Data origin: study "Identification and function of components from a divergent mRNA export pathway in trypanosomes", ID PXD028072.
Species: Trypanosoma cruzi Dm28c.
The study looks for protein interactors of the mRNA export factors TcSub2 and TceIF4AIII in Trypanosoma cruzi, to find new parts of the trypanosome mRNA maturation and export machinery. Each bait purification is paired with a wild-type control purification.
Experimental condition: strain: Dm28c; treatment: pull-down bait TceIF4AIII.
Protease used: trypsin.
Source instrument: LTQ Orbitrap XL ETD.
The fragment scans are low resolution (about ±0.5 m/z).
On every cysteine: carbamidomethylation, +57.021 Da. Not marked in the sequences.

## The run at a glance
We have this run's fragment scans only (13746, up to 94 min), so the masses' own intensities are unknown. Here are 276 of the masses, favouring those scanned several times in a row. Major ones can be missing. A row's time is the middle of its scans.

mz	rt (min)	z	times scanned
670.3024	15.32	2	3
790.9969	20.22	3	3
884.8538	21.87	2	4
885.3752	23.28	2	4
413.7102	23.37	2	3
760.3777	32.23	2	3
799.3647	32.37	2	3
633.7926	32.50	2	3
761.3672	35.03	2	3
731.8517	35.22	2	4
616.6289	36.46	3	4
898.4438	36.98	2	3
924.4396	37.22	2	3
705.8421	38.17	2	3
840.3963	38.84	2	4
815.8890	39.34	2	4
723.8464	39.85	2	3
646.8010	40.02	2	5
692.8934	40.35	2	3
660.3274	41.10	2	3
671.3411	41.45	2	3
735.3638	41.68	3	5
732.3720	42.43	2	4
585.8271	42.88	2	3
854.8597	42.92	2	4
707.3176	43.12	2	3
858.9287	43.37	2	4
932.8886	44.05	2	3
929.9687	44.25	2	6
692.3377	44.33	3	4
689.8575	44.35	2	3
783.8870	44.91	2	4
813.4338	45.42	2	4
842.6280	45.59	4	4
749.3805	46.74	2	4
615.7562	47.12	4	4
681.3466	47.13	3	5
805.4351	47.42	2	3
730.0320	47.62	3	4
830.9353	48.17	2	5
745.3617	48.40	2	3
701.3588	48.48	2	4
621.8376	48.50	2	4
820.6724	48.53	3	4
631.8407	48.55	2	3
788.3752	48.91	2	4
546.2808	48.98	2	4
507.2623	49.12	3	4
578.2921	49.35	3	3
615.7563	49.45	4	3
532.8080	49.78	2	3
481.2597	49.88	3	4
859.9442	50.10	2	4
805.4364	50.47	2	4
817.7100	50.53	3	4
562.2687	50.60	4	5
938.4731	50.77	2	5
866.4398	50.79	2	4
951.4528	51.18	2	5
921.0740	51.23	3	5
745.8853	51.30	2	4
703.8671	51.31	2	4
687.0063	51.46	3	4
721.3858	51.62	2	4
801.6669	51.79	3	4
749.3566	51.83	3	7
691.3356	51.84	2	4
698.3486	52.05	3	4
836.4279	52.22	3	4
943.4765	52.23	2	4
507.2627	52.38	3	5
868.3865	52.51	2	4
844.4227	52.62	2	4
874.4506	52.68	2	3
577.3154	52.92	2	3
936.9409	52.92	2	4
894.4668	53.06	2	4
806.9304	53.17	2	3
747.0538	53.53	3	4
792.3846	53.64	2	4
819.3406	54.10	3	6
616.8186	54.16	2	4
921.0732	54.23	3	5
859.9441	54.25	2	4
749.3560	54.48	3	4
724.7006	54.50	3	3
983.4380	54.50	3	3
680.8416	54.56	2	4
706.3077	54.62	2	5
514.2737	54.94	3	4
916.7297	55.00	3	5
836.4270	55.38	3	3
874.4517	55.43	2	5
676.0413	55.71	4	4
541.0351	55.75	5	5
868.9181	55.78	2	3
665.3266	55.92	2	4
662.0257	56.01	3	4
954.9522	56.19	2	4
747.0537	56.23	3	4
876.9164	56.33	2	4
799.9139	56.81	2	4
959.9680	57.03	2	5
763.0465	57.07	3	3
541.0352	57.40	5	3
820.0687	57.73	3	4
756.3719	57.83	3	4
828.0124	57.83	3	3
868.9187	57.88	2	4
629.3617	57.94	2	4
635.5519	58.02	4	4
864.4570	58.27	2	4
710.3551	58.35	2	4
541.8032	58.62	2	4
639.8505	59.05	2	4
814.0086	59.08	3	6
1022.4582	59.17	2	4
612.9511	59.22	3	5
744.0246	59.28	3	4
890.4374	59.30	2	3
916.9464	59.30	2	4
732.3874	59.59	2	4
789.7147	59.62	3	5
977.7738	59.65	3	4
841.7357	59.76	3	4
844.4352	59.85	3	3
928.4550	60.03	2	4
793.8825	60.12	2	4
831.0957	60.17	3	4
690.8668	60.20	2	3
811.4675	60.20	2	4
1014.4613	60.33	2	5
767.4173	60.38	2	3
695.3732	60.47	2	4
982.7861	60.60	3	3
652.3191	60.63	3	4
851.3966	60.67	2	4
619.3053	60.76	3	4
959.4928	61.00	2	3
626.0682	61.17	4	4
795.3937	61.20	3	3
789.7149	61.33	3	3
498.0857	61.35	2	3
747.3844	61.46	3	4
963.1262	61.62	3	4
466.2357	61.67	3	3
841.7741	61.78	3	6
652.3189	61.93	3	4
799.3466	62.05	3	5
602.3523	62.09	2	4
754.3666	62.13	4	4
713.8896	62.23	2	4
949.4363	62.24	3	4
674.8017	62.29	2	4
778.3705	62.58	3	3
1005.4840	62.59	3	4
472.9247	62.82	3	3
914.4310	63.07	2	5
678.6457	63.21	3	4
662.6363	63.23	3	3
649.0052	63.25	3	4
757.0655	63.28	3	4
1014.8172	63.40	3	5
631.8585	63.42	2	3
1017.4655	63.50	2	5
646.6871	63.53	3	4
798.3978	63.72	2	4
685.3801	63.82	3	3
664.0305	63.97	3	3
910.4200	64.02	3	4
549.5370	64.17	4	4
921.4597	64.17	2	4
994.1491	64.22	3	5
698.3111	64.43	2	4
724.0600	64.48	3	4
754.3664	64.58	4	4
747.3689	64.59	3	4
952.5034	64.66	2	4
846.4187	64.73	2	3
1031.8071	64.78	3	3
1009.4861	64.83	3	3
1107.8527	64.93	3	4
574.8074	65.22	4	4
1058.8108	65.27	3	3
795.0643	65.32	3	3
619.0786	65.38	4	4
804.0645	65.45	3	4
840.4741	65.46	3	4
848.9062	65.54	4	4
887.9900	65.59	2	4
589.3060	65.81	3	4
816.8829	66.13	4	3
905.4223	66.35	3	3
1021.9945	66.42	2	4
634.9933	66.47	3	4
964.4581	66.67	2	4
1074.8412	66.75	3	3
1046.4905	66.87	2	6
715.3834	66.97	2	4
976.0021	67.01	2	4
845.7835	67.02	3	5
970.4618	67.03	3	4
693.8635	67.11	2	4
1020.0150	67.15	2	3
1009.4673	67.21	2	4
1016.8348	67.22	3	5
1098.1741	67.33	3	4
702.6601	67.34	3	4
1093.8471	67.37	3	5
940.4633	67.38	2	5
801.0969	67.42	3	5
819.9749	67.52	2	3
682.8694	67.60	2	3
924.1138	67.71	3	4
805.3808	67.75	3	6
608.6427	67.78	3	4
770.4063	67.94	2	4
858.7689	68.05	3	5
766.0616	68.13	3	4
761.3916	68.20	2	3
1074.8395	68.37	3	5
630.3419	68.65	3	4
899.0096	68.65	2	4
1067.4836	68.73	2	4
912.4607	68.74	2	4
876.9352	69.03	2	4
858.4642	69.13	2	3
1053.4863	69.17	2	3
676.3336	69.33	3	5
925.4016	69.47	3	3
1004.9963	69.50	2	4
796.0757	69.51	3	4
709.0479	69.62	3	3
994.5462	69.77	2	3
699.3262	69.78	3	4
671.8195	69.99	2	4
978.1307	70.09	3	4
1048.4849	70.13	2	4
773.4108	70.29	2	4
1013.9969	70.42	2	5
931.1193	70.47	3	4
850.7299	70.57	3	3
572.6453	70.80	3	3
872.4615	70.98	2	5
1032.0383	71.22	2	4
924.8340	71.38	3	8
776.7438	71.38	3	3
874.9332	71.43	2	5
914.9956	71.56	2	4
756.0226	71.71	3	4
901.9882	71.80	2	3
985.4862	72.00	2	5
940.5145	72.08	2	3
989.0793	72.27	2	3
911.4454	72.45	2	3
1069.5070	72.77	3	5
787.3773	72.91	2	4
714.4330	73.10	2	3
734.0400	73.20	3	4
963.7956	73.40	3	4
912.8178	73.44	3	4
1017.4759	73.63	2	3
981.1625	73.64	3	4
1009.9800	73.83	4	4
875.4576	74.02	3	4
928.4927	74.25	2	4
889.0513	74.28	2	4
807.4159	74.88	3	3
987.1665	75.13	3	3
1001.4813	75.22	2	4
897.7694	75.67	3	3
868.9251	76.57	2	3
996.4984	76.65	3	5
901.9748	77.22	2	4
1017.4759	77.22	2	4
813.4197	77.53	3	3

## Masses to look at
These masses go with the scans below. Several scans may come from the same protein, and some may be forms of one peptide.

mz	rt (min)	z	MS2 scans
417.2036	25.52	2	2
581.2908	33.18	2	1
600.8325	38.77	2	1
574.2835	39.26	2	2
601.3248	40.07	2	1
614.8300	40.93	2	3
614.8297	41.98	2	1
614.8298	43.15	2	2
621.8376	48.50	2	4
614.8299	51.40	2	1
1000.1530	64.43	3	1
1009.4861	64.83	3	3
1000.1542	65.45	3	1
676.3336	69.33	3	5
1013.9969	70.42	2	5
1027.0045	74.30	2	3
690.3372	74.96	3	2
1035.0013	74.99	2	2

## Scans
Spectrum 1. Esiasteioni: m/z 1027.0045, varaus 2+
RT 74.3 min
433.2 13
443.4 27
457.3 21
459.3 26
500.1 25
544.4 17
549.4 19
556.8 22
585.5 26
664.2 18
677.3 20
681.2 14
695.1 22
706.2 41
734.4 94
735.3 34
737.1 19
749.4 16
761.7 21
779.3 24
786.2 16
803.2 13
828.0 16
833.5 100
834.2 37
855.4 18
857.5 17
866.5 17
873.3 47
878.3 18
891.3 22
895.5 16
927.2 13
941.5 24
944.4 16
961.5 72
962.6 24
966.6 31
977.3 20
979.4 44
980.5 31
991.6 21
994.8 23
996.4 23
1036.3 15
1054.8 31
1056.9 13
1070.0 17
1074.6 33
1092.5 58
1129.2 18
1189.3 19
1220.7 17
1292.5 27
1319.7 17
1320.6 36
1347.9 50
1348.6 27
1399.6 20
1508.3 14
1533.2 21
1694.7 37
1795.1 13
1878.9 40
Peptide call: (+26)-TSAFCICLLQVCQSALR
Chance of being right: 90%
Source protein: Probable eukaryotic initiation factor 4A (TCDM_08391, V5ASE8)
Fragment matches: 433.2 (b4) | 585.5 (y10-18^2+) | 706.2 (b6) | 734.4 (y6) | 735.3 (y6 isotope) | 833.5 (y7) | 944.4 (y8-17) | 961.5 (y8) | 962.6 (y8 isotope) | 979.4 (b8) | 980.5 (b8 isotope) | 1074.6 (y9) | 1092.5 (b9) | 1220.7 (b10) | 1319.7 (b11) | 1347.9 (y11) | 1694.7 (b14) | 1878.9 (b16)

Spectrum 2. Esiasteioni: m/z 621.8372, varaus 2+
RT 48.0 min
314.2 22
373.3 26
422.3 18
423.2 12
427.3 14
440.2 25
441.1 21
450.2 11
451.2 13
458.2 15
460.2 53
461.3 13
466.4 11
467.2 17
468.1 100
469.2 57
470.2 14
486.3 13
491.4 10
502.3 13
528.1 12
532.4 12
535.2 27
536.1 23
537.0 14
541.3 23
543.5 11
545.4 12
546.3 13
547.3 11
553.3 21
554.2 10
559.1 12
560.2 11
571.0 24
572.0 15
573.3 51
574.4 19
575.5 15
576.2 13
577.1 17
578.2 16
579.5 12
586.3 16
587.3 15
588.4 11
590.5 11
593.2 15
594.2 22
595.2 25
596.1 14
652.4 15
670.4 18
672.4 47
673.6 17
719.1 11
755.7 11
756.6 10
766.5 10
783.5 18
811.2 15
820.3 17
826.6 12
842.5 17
Peptide call: (ac)-ETQGLVLSPTR
Chance of being right: 70%
Not ruled out: another sequence or form (prob. 30%)
Source protein: Probable eukaryotic initiation factor 4A (TCDM_08391, V5ASE8), if the peptide is right
Fragment matches: 440.2 (b4-18) | 458.2 (b4) | 460.2 (y4) | 461.3 (y4 isotope) | 553.3 (b5-18) | 573.3 (y5) | 574.4 (y5 isotope) | 670.4 (b6) | 672.4 (y6) | 673.6 (y6 isotope) | 783.5 (b7) | 842.5 (y8)

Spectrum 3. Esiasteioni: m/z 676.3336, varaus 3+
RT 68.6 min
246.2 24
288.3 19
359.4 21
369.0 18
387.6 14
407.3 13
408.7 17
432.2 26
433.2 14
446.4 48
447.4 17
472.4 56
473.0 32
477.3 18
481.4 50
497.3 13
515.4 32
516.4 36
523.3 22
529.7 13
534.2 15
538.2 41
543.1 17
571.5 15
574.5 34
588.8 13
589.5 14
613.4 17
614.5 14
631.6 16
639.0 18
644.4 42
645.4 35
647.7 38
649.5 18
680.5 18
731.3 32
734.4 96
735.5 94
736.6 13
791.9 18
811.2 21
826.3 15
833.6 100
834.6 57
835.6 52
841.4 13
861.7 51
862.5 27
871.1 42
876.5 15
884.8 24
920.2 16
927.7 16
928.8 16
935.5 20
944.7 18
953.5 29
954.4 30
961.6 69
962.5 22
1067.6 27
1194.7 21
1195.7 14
Against scan 1, the neutral mass is about 26.02 Da lighter. Recurring here: that scan's y6, y7 and y8. Shifted by that mass: that scan's b4 to 407.3, b6 to 680.5, b8 to 953.5, b10 to 1194.7.
Peptide call: TSAFCICLLQVCQSALR
Chance of being right: 99%
Source protein: Probable eukaryotic initiation factor 4A (TCDM_08391, V5ASE8)
Fragment matches: 288.3 (y2) | 359.4 (y3) | 407.3 (b4) | 446.4 (y4) | 447.4 (y4 isotope) | 477.3 (b8^2+) | 481.4 (y8^2+) | 534.2 (b9^2+) | 538.2 (y9^2+) | 574.5 (y5) | 647.7 (b11^2+) | 680.5 (b6) | 731.3 (y12^2+) | 734.4 (y6) | 811.2 (y13^2+) | 833.6 (y7) | 834.6 (y7 isotope) | 861.7 (b15-18^2+) | 884.8 (y14^2+) | 920.2 (y15^2+) | 935.5 (b8-18) | 953.5 (b8) | 961.6 (y8) | 962.5 (y8 isotope) | 1194.7 (b10) | 1195.7 (b10 isotope)

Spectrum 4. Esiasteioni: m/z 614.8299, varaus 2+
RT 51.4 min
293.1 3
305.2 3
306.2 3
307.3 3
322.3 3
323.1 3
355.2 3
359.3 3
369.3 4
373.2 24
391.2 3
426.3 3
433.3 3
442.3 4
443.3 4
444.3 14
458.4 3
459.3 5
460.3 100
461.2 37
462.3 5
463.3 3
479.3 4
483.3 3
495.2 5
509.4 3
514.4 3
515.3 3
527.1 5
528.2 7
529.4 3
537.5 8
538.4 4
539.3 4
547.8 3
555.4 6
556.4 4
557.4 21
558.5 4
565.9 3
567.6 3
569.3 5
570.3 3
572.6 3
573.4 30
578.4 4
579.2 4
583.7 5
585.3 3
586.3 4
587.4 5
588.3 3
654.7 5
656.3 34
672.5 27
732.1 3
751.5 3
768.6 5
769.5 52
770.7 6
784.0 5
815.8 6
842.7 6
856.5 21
Peptide call: (fo)-ETQGLVLSPTR
Chance of being right: 85%
Not ruled out: another sequence or form (prob. 15%)
Source protein: Probable eukaryotic initiation factor 4A (TCDM_08391, V5ASE8)
Fragment matches: 359.3 (a3) | 369.3 (b3-18) | 373.2 (y3) | 442.3 (y4-18) | 443.3 (y4-17) | 444.3 (b4) | 460.3 (y4) | 461.2 (y4 isotope) | 555.4 (y5-18) | 557.4 (b5) | 558.5 (b5 isotope) | 573.4 (y5) | 656.3 (b6) | 672.5 (y6) | 751.5 (b7-18) | 769.5 (b7) | 842.7 (y8) | 856.5 (b8)

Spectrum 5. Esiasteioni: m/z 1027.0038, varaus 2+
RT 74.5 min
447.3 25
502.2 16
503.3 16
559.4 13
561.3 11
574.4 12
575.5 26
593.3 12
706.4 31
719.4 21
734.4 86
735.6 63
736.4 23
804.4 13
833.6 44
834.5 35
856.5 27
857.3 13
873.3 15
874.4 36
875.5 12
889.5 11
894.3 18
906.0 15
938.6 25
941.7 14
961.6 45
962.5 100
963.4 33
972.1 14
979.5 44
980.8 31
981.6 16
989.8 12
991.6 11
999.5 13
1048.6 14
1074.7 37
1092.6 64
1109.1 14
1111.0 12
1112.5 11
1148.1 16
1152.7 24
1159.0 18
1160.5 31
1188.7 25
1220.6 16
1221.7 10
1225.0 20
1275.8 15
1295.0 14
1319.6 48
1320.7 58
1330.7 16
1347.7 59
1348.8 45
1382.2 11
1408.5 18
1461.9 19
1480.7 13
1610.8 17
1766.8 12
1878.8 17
The same precursor as scan 1 and at about the same time. The peaks in common include scan 1's b10, b11, b16, y6, y7, y8, y9 and y11.
Peptide call: (+26)-TSAFCICLLQVCQSALR
Chance of being right: 90%
Source protein: Probable eukaryotic initiation factor 4A (TCDM_08391, V5ASE8)
Fragment matches: 574.4 (y5) | 593.3 (b5) | 706.4 (b6) | 734.4 (y6) | 833.6 (y7) | 961.6 (y8) | 979.5 (b8) | 1074.7 (y9) | 1092.6 (b9) | 1220.6 (b10) | 1221.7 (b10 isotope) | 1319.6 (b11) | 1330.7 (y11-17) | 1347.7 (y11) | 1348.8 (y11 isotope) | 1878.8 (b16)

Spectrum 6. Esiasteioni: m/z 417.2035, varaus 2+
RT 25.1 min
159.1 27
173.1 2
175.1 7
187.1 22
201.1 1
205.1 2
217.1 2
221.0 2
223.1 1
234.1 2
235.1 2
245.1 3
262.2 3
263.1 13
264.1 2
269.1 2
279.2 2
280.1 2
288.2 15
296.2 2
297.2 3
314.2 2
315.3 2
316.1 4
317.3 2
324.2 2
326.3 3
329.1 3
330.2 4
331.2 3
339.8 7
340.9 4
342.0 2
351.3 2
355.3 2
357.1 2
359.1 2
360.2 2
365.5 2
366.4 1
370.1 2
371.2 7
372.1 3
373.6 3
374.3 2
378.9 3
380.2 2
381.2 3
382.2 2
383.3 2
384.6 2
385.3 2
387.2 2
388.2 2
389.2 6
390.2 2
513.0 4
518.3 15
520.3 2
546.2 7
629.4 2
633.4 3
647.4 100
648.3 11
Peptide call: SVEDDIR
Chance of being right: 98%
Source protein: Probable eukaryotic initiation factor 4A (TCDM_08391, V5ASE8)
Fragment matches: 159.1 (a2) | 175.1 (y1) | 187.1 (b2) | 288.2 (y2 or a3) | 316.1 (b3) | 518.3 (y4) | 546.2 (b5) | 647.4 (y5) | 648.3 (y5 isotope)

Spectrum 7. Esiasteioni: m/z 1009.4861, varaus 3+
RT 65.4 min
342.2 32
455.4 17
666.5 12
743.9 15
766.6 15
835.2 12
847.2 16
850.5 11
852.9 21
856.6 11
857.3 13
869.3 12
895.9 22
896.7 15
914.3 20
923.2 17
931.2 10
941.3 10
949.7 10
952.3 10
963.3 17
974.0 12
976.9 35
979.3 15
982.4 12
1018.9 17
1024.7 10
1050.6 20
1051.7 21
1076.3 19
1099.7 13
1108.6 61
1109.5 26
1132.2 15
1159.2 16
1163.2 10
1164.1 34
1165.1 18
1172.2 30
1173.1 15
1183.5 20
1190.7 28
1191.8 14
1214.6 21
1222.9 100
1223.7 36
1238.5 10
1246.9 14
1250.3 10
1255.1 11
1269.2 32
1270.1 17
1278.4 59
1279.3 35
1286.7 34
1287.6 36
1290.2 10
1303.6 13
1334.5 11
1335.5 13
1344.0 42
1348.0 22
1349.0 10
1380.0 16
Peptide call: (fo)-ELALQTQDLCNNIGHHM(ox)GLAAYASIGGK
Chance of being right: 35%
Not ruled out: another sequence or form (prob. 65%)
Source protein: Probable eukaryotic initiation factor 4A (TCDM_08391, V5ASE8), if the peptide is right
Fragment matches: 342.2 (b3) | 455.4 (b4) | 766.6 (y8) | 857.3 (y17^2+) | 895.9 (y25^3+) | 914.3 (y18^2+) | 1050.6 (y20^2+) | 1172.2 (y22^2+) | 1183.5 (b10-17) | 1222.9 (y23^2+) | 1286.7 (y24^2+)

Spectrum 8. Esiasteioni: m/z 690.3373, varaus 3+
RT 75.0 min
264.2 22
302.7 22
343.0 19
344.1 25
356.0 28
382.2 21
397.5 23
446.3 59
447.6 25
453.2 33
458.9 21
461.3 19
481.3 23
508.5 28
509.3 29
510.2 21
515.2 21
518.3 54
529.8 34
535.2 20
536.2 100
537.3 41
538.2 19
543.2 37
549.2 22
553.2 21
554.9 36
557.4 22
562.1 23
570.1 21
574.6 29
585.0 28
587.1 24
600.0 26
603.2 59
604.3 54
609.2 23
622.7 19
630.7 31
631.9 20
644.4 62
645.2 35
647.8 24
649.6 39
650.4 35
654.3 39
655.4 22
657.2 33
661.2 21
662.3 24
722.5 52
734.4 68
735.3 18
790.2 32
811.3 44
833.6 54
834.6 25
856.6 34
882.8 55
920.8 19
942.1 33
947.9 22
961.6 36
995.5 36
Against scan 3, this peptide measures about 42.01 Da heavier. Recurring here: scan 3's y4, y5, y6, y7, y8, y8^2+ and y13^2+. Shifted by that mass, divided by the ion's charge: scan 3's b6 to 722.5, b8 to 995.5, b9^2+ to 554.9.
Peptide call: (ac)-TSAFCICLLQVCQSALR
Chance of being right: 85%
Not ruled out: another sequence or form (prob. 15%)
Source protein: Probable eukaryotic initiation factor 4A (TCDM_08391, V5ASE8)
Fragment matches: 446.3 (y4) | 481.3 (y8^2+) | 554.9 (b9^2+) | 557.4 (y5-17) | 574.6 (y5) | 609.2 (b5) | 722.5 (b6) | 734.4 (y6) | 735.3 (y6 isotope) | 811.3 (y13^2+) | 833.6 (y7) | 834.6 (y7 isotope) | 947.9 (b16^2+) | 961.6 (y8) | 995.5 (b8)

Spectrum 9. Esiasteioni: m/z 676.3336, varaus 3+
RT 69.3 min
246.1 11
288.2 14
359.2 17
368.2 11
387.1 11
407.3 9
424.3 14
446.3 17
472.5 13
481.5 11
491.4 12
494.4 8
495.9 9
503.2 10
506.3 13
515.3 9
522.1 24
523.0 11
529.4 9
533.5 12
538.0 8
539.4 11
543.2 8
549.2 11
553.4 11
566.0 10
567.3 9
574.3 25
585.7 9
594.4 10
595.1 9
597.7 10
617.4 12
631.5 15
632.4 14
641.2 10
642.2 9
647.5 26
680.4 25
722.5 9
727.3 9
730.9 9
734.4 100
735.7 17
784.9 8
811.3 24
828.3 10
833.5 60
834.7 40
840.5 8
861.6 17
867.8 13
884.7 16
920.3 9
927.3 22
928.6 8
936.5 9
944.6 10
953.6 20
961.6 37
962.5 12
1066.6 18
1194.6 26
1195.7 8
The same precursor as scan 3. The peaks in common include scan 3's y7, y8, y8^2+, y9^2+, y12^2+, y13^2+, y14^2+ and y15^2+.
Peptide call: TSAFCICLLQVCQSALR
Chance of being right: 99%
Source protein: Probable eukaryotic initiation factor 4A (TCDM_08391, V5ASE8)
Fragment matches: 288.2 (y2) | 359.2 (y3) | 407.3 (b4) | 446.3 (y4) | 481.5 (y8^2+) | 538.0 (y9^2+) | 567.3 (b5) | 574.3 (y5) | 594.4 (y10^2+) | 647.5 (b11^2+) | 680.4 (b6) | 730.9 (y12^2+) | 734.4 (y6) | 811.3 (y13^2+) | 833.5 (y7) | 834.7 (y7 isotope) | 840.5 (b7) | 861.6 (b15-18^2+) | 884.7 (y14^2+) | 920.3 (y15^2+) | 927.3 (b16^2+) | 944.6 (y8-17) | 953.6 (b8) | 961.6 (y8) | 962.5 (y8 isotope) | 1066.6 (b9) | 1194.6 (b10) | 1195.7 (b10 isotope)

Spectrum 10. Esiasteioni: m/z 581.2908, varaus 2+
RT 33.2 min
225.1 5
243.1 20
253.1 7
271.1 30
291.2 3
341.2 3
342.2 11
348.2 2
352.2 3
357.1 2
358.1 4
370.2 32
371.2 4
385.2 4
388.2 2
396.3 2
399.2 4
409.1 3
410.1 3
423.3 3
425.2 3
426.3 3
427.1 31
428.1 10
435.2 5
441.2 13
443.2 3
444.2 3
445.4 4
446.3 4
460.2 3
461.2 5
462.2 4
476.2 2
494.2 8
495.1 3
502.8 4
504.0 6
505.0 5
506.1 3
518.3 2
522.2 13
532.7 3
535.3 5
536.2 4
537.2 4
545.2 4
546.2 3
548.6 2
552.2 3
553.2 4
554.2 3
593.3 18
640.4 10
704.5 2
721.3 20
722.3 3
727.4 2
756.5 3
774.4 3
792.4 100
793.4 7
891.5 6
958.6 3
Peptide call: (ac)-DLVAQASSGSGK
Chance of being right: 85%
Not ruled out: another sequence or form (prob. 15%)
Source protein: Probable eukaryotic initiation factor 4A (TCDM_08391, V5ASE8)
Fragment matches: 243.1 (a2) | 253.1 (b2-18) | 271.1 (b2) | 291.2 (y3) | 342.2 (a3) | 348.2 (y4) | 352.2 (b3-18) | 370.2 (b3) | 371.2 (b3 isotope) | 423.3 (b4-18) | 435.2 (y5) | 441.2 (b4) | 522.2 (y6) | 552.2 (b5-17) | 593.3 (y7) | 640.4 (b6) | 721.3 (y8) | 722.3 (y8 isotope) | 727.4 (b7) | 774.4 (y9-18) | 792.4 (y9) | 793.4 (y9 isotope) | 891.5 (y10)

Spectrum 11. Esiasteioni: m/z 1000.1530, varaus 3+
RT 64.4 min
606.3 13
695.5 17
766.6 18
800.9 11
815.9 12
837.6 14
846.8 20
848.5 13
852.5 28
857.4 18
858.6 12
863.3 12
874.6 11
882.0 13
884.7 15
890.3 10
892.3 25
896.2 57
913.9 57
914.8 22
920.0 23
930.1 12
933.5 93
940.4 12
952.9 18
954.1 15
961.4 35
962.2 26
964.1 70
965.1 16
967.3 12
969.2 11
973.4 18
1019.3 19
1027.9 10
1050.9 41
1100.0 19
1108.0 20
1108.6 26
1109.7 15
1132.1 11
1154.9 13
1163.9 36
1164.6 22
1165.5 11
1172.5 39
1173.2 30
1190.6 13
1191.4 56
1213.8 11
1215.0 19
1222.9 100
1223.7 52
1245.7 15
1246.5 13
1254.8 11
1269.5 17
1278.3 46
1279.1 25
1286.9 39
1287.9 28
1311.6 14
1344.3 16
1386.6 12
Peptide call: ELALQTQDLCNNIGHHM(ox)GLAAYASIGGK
Chance of being right: 90%
Source protein: Probable eukaryotic initiation factor 4A (TCDM_08391, V5ASE8)
Fragment matches: 695.5 (y7) | 837.6 (y9) | 896.2 (y25^3+) | 1050.9 (y20^2+) | 1108.0 (y21^2+ or b20-18^2+) | 1172.5 (b10 or y22^2+) | 1222.9 (y23^2+) | 1269.5 (b23^2+ or b11-17) | 1286.9 (y24^2+)

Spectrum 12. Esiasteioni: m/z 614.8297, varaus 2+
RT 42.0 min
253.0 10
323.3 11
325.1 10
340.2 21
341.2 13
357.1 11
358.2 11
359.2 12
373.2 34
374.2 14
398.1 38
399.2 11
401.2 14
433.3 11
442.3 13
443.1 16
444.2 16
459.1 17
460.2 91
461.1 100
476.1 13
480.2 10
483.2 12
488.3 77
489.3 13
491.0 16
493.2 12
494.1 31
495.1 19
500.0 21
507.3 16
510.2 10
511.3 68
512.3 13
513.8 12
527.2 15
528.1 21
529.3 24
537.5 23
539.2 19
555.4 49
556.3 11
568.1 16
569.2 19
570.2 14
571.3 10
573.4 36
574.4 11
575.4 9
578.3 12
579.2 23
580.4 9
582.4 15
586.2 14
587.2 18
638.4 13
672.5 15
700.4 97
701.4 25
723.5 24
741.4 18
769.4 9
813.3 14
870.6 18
Peptide call: unidentified

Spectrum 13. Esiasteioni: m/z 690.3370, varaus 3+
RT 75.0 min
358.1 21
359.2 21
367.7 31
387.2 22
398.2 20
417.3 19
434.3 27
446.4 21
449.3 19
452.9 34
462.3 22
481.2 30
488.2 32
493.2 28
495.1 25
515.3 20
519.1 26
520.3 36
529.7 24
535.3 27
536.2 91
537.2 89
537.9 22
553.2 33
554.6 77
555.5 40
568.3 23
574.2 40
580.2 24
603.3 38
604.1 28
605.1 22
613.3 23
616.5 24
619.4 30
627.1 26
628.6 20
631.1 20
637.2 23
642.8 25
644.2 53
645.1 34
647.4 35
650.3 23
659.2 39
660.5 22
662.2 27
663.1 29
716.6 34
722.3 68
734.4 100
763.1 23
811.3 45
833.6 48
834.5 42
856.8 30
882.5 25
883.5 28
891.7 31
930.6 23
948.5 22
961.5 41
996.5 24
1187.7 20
The same precursor as scan 8 and at about the same time. Shared peaks include that scan's b9^2+, y4, y5, y6, y7, y8, y8^2+ and y13^2+.
Peptide call: (ac)-TSAFCICLLQVCQSALR
Chance of being right: 85%
Not ruled out: another sequence or form (prob. 15%)
Source protein: Probable eukaryotic initiation factor 4A (TCDM_08391, V5ASE8)
Fragment matches: 359.2 (y3) | 367.7 (y6^2+) | 417.3 (y7^2+) | 446.4 (y4) | 449.3 (b4) | 481.2 (y8^2+) | 554.6 (b9^2+) | 574.2 (y5) | 722.3 (b6) | 734.4 (y6) | 811.3 (y13^2+) | 833.6 (y7) | 882.5 (b15-18^2+ or b7) | 891.7 (b15^2+) | 961.5 (y8) | 1187.7 (y10)

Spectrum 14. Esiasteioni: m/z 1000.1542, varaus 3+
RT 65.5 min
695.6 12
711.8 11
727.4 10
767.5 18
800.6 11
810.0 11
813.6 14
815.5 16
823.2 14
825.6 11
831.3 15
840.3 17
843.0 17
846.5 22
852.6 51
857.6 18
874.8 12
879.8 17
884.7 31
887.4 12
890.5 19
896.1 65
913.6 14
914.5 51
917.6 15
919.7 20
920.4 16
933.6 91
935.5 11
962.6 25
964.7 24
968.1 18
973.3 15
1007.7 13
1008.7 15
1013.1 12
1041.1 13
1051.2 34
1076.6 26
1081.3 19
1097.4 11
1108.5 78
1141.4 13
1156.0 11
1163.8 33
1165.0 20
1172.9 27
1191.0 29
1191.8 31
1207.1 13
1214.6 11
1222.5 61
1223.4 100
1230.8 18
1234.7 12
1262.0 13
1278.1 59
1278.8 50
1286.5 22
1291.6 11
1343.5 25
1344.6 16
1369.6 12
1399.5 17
Same precursor as scan 11. Recurring here: that scan's y7, y23^2+ and y25^3+.
Peptide call: ELALQTQDLCNNIGHHM(ox)GLAAYASIGGK
Chance of being right: 90%
Source protein: Probable eukaryotic initiation factor 4A (TCDM_08391, V5ASE8)
Fragment matches: 695.6 (y7) | 896.1 (y25^3+) | 1007.7 (y11) | 1108.5 (y21^2+) | 1222.5 (y23^2+) | 1286.5 (b11 or y24^2+) | 1291.6 (y13) | 1369.6 (b25^2+ or y26-18^2+)

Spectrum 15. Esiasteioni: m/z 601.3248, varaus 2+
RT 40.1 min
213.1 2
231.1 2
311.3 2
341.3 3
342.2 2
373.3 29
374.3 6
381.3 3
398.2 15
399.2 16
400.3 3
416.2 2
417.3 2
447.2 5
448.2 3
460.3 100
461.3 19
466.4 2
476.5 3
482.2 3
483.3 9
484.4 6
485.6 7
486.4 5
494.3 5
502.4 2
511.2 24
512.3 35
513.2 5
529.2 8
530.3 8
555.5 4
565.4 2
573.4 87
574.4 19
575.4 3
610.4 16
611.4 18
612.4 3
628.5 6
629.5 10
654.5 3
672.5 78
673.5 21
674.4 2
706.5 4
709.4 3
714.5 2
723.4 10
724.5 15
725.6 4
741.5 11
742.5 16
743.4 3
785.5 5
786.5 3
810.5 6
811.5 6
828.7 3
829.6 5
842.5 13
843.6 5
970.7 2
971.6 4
Relative to scan 4, this peptide measures about 27.01 Da lighter. The peaks in common include that scan's y3, y4, y5, y6 and y8. Shifted by that mass: that scan's b5 to 530.3, b6 to 629.5, b7 to 742.5, b8 to 829.6.
Peptide call: ETQ(deam)GLVLSPTR
Chance of being right: 95%
Source protein: Probable eukaryotic initiation factor 4A (TCDM_08391, V5ASE8)
Fragment matches: 213.1 (b2-18) | 231.1 (b2) | 373.3 (y3) | 374.3 (y3 isotope) | 399.2 (b4-18) | 460.3 (y4) | 461.3 (y4 isotope) | 486.4 (y9^2+) | 502.4 (a5) | 512.3 (b5-18) | 530.3 (b5) | 573.4 (y5) | 574.4 (y5 isotope) | 611.4 (b6-18) | 629.5 (b6) | 654.5 (y6-18) | 672.5 (y6) | 673.5 (y6 isotope) | 724.5 (b7-18) | 725.6 (b7-18 isotope) | 742.5 (b7) | 743.4 (b7 isotope) | 785.5 (y7) | 786.5 (y7 isotope) | 829.6 (b8) | 842.5 (y8) | 843.6 (y8 isotope) | 971.6 (y9)

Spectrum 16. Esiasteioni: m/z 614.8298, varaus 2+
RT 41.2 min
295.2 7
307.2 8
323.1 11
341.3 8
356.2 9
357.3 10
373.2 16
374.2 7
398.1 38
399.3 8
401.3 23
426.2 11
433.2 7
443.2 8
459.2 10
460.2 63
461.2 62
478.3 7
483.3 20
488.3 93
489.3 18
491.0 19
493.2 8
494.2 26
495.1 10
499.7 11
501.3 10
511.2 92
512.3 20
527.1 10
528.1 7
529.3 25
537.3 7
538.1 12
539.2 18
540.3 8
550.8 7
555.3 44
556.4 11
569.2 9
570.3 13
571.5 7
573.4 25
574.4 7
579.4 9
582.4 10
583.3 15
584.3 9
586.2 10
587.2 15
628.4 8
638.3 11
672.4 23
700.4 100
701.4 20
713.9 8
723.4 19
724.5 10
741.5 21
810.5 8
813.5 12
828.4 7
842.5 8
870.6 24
Peptide call: ETQGLVLSPT(fo)R
Chance of being right: 70%
Not ruled out: ETQGLVLS(fo)PTR (prob. 15%); another sequence or form (prob. 15%)
Same sequence; the site is what is uncertain.
Source protein: Probable eukaryotic initiation factor 4A (TCDM_08391, V5ASE8)
Fragment matches for the leading candidate: 341.3 (b3-18) | 398.1 (b4-18) | 401.3 (y3) | 488.3 (y4) | 489.3 (y4 isotope) | 511.2 (b5-18) | 529.3 (b5) | 583.3 (y5-18) | 628.4 (b6) | 700.4 (y6) | 701.4 (y6 isotope) | 723.4 (b7-18) | 741.5 (b7) | 810.5 (b8-18) | 813.5 (y7) | 828.4 (b8) | 870.6 (y8)

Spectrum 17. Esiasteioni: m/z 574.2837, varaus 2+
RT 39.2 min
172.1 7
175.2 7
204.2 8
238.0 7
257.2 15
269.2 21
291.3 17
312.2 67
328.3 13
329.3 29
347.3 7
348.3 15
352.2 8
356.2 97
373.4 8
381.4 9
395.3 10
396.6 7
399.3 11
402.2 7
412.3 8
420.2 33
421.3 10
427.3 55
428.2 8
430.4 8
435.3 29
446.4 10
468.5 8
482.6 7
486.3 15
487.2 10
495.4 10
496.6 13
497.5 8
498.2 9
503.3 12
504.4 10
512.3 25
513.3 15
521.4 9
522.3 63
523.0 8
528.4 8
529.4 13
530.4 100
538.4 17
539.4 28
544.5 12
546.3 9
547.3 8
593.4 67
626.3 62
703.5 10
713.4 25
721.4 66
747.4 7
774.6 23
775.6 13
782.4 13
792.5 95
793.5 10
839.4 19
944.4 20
Compared with scan 10, the neutral mass is about 14.01 Da lighter. The peaks in common include scan 10's y3, y4, y5, y6, y7, y8 and y9. Shifted by that mass: that scan's b2 to 257.2, b3 to 356.2, b4 to 427.3, b6 to 626.3, b7 to 713.4.
Peptide call: (fo)-DLVAQASSGSGK
Chance of being right: 90%
Source protein: Probable eukaryotic initiation factor 4A (TCDM_08391, V5ASE8)
Fragment matches: 204.2 (y2) | 257.2 (b2) | 291.3 (y3) | 328.3 (a3) | 348.3 (y4) | 352.2 (y8-18^2+) | 356.2 (b3) | 399.3 (a4) | 427.3 (b4) | 428.2 (b4 isotope) | 435.3 (y5) | 446.4 (y10^2+) | 522.3 (y6) | 538.4 (b5-17) | 593.4 (y7) | 626.3 (b6) | 713.4 (b7) | 721.4 (y8) | 782.4 (b8-18) | 792.5 (y9) | 793.5 (y9 isotope) | 839.4 (b9-18) | 944.4 (b10)

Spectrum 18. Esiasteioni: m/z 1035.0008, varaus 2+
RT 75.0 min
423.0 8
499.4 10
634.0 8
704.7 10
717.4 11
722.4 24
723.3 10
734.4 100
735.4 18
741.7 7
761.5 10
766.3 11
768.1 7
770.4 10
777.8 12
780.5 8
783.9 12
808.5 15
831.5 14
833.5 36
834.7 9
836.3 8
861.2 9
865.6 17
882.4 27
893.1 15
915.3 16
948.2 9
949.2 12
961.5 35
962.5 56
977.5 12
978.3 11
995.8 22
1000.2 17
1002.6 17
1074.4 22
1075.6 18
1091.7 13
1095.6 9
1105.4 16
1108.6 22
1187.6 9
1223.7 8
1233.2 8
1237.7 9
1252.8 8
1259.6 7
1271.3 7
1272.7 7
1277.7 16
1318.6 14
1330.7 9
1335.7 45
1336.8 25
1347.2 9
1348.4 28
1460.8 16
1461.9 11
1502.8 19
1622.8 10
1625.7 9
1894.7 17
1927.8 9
Same neutral mass as scan 13, at another charge and at about the same time. The peaks in common include that scan's b6, y6, y7, y8 and y10.
Peptide call: (ac)-TSAFCICLLQVCQSALR
Chance of being right: 85%
Not ruled out: another sequence or form (prob. 15%)
Source protein: Probable eukaryotic initiation factor 4A (TCDM_08391, V5ASE8)
Fragment matches: 717.4 (y6-17) | 722.4 (b6) | 723.3 (b6 isotope) | 734.4 (y6) | 735.4 (y6 isotope) | 833.5 (y7) | 882.4 (b7) | 961.5 (y8) | 977.5 (b8-18) | 1074.4 (y9) | 1075.6 (y9 isotope) | 1108.6 (b9) | 1187.6 (y10) | 1318.6 (b11-17) | 1330.7 (y11-17) | 1335.7 (b11) | 1336.8 (b11 isotope) | 1460.8 (y12) | 1461.9 (y12 isotope) | 1894.7 (b16)

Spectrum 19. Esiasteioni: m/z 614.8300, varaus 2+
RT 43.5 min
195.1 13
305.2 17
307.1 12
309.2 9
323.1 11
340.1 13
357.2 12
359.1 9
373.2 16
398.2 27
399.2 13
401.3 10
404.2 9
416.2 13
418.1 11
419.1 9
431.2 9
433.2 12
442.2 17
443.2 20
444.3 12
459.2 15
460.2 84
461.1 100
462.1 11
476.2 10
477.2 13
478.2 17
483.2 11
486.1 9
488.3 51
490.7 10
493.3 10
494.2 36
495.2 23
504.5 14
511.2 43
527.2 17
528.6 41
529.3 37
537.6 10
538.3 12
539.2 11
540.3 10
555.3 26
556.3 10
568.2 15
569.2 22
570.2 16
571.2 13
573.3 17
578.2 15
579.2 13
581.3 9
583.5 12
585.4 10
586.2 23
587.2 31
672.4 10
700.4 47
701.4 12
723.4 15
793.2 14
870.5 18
Peptide call: ETQGLVLS(fo)PTR
Chance of being right: 30%
Not ruled out: ETQGLVLSPT(fo)R (prob. 10%); another sequence or form (prob. 60%)
Same sequence; the site is what is uncertain.
Source protein: Probable eukaryotic initiation factor 4A (TCDM_08391, V5ASE8), if the peptide is right
Fragment matches for the leading candidate: 359.1 (b3) | 373.2 (y3) | 398.2 (b4-18) | 416.2 (b4) | 488.3 (y4) | 511.2 (b5-18) | 700.4 (y6) | 701.4 (y6 isotope) | 723.4 (b7-18) | 870.5 (y8)

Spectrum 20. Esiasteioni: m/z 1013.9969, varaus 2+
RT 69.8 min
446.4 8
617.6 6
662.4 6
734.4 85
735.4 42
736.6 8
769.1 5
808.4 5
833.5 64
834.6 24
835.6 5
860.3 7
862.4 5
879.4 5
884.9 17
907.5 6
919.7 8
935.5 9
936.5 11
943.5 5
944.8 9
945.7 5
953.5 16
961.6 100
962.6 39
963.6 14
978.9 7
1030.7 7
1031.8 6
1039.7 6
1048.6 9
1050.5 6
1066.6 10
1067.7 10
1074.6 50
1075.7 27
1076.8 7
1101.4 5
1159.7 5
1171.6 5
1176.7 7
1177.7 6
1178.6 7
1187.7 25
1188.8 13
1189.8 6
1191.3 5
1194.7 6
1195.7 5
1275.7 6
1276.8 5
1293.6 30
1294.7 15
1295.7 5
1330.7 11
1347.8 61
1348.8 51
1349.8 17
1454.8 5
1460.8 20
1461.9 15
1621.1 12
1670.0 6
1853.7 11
The same neutral mass as scan 3, in a different charge state. Recurring here: that scan's b8, b10, y4, y6, y7, y8 and y14^2+.
Peptide call: TSAFCICLLQVCQSALR
Chance of being right: 99%
Source protein: Probable eukaryotic initiation factor 4A (TCDM_08391, V5ASE8)
Fragment matches: 446.4 (y4) | 662.4 (b6-18) | 734.4 (y6) | 735.4 (y6 isotope) | 833.5 (y7) | 834.6 (y7 isotope) | 884.9 (y14^2+) | 935.5 (b8-18) | 943.5 (y8-18) | 953.5 (b8) | 961.6 (y8) | 962.6 (y8 isotope) | 1048.6 (b9-18) | 1066.6 (b9) | 1074.6 (y9) | 1075.7 (y9 isotope) | 1176.7 (b10-18) | 1187.7 (y10) | 1188.8 (y10 isotope) | 1194.7 (b10) | 1195.7 (b10 isotope) | 1275.7 (b11-18) | 1293.6 (b11) | 1294.7 (b11 isotope) | 1330.7 (y11-17) | 1347.8 (y11) | 1348.8 (y11 isotope) | 1460.8 (y12) | 1461.9 (y12 isotope) | 1621.1 (y13)

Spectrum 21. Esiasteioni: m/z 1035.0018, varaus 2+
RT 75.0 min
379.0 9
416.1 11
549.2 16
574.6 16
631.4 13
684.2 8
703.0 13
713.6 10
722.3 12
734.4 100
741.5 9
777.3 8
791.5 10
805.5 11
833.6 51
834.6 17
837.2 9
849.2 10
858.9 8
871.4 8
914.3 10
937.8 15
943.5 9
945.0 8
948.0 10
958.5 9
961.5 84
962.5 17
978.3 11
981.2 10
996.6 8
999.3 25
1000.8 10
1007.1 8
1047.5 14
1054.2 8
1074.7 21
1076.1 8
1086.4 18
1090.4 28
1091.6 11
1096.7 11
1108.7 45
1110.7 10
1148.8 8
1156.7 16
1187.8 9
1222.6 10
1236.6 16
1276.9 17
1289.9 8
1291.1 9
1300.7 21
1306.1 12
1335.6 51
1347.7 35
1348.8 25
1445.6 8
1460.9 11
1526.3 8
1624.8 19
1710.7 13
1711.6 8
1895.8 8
Same neutral mass as scan 13, in a different charge state and at about the same time. Recurring here: scan 13's b6, y5, y6, y7, y8 and y10.
Peptide call: (ac)-TSAFCICLLQVCQSALR
Chance of being right: 85%
Not ruled out: another sequence or form (prob. 15%)
Source protein: Probable eukaryotic initiation factor 4A (TCDM_08391, V5ASE8)
Fragment matches: 574.6 (y5) | 722.3 (b6) | 734.4 (y6) | 833.6 (y7) | 834.6 (y7 isotope) | 943.5 (y8-18) | 961.5 (y8) | 962.5 (y8 isotope) | 1074.7 (y9) | 1090.4 (b9-18) | 1108.7 (b9) | 1187.8 (y10) | 1236.6 (b10) | 1335.6 (b11) | 1347.7 (y11) | 1348.8 (y11 isotope) | 1460.9 (y12) | 1710.7 (b14) | 1711.6 (b14 isotope)

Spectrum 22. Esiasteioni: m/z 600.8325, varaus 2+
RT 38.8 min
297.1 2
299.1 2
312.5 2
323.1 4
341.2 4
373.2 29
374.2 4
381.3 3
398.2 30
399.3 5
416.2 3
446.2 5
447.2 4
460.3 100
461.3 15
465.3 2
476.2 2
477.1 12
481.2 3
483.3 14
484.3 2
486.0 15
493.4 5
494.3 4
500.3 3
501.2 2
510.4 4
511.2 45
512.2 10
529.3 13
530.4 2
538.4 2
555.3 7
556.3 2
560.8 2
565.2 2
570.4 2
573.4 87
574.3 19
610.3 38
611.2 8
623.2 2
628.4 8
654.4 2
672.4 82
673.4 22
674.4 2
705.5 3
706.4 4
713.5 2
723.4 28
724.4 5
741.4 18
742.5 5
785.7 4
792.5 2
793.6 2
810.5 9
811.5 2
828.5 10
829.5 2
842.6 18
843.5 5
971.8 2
Against scan 15, this peptide measures about 0.98 Da lighter. The peaks in common include that scan's y3, y4, y5, y6, y7, y8 and y9^2+.
Peptide call: ETQGLVLSPTR
Chance of being right: 99%
Source protein: Probable eukaryotic initiation factor 4A (TCDM_08391, V5ASE8)
Fragment matches: 341.2 (b3-18) | 373.2 (y3) | 374.2 (y3 isotope) | 398.2 (b4-18) | 416.2 (b4) | 460.3 (y4) | 461.3 (y4 isotope) | 486.0 (y9^2+) | 511.2 (b5-18) | 529.3 (b5) | 530.4 (b5 isotope) | 555.3 (y5-18) | 573.4 (y5) | 574.3 (y5 isotope) | 610.3 (b6-18) | 611.2 (b6-18 isotope) | 628.4 (b6) | 654.4 (y6-18) | 672.4 (y6) | 673.4 (y6 isotope) | 723.4 (b7-18) | 741.4 (b7) | 742.5 (b7 isotope) | 785.7 (y7) | 810.5 (b8-18) | 828.5 (b8) | 829.5 (b8 isotope) | 842.6 (y8) | 843.5 (y8 isotope)

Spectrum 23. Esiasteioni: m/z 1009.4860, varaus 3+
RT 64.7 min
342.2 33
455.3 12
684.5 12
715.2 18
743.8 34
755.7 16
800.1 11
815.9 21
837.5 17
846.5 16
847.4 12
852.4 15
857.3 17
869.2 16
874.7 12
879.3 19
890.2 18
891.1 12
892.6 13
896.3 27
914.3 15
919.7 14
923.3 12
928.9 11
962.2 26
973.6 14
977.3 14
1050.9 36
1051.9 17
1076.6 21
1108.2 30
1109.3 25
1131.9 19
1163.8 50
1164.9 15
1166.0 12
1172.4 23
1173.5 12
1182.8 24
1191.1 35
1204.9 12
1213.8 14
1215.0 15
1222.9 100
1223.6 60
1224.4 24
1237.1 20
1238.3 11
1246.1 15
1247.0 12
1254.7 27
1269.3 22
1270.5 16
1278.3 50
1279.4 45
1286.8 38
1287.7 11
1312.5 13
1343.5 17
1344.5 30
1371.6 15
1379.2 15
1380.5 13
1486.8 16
Peptide call: (fo)-ELALQTQDLCNNIGHHM(ox)GLAAYASIGGK
Chance of being right: 40%
Not ruled out: another sequence or form (prob. 60%)
Source protein: Probable eukaryotic initiation factor 4A (TCDM_08391, V5ASE8), if the peptide is right
Fragment matches: 342.2 (b3) | 455.3 (b4) | 684.5 (b6) | 743.8 (y15^2+) | 800.1 (y16^2+ or b14^2+) | 837.5 (y9) | 857.3 (y17^2+) | 914.3 (y18^2+) | 919.7 (y26^3+) | 1050.9 (y20^2+) | 1108.2 (y21^2+) | 1172.4 (y22^2+) | 1222.9 (y23^2+) | 1286.8 (y24^2+) | 1343.5 (y25^2+)

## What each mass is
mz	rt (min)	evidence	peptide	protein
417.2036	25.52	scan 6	SVEDDIR	Probable eukaryotic initiation factor 4A (V5ASE8)
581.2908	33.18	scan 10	(ac)-DLVAQASSGSGK	Probable eukaryotic initiation factor 4A (V5ASE8)
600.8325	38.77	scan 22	ETQGLVLSPTR	Probable eukaryotic initiation factor 4A (V5ASE8)
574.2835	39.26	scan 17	(fo)-DLVAQASSGSGK	Probable eukaryotic initiation factor 4A (V5ASE8)
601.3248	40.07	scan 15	ETQ(deam)GLVLSPTR	Probable eukaryotic initiation factor 4A (V5ASE8)
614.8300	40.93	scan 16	ETQGLVLSPT(fo)R (site uncertain)	Probable eukaryotic initiation factor 4A (V5ASE8)
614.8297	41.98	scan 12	unknown	-
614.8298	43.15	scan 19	ETQGLVLS(fo)PTR (only a guess)	Probable eukaryotic initiation factor 4A (V5ASE8), if the peptide is right
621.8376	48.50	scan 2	(ac)-ETQGLVLSPTR (uncertain)	Probable eukaryotic initiation factor 4A (V5ASE8), if the peptide is right
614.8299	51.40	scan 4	(fo)-ETQGLVLSPTR	Probable eukaryotic initiation factor 4A (V5ASE8)
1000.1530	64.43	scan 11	ELALQTQDLCNNIGHHM(ox)GLAAYASIGGK	Probable eukaryotic initiation factor 4A (V5ASE8)
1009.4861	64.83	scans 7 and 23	(fo)-ELALQTQDLCNNIGHHM(ox)GLAAYASIGGK (only a guess)	Probable eukaryotic initiation factor 4A (V5ASE8), if the peptide is right
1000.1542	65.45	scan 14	ELALQTQDLCNNIGHHM(ox)GLAAYASIGGK	Probable eukaryotic initiation factor 4A (V5ASE8)
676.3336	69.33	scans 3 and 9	TSAFCICLLQVCQSALR	Probable eukaryotic initiation factor 4A (V5ASE8)
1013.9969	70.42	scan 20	TSAFCICLLQVCQSALR	Probable eukaryotic initiation factor 4A (V5ASE8)
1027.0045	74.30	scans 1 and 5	(+26)-TSAFCICLLQVCQSALR	Probable eukaryotic initiation factor 4A (V5ASE8)
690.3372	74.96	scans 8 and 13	(ac)-TSAFCICLLQVCQSALR	Probable eukaryotic initiation factor 4A (V5ASE8)
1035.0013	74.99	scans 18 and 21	(ac)-TSAFCICLLQVCQSALR	Probable eukaryotic initiation factor 4A (V5ASE8)

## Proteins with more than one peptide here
- Scans 1, 3, 4, 5, 6, 8, 9, 10, 11, 13, 14, 15, 16, 17, 18, 20, 21 and 22: 5 peptides of Probable eukaryotic initiation factor 4A (TCDM_08391, V5ASE8). These scans cover residues 62-136 of its 395 residues. Scans 2, 7, 19 and 23 may belong here too.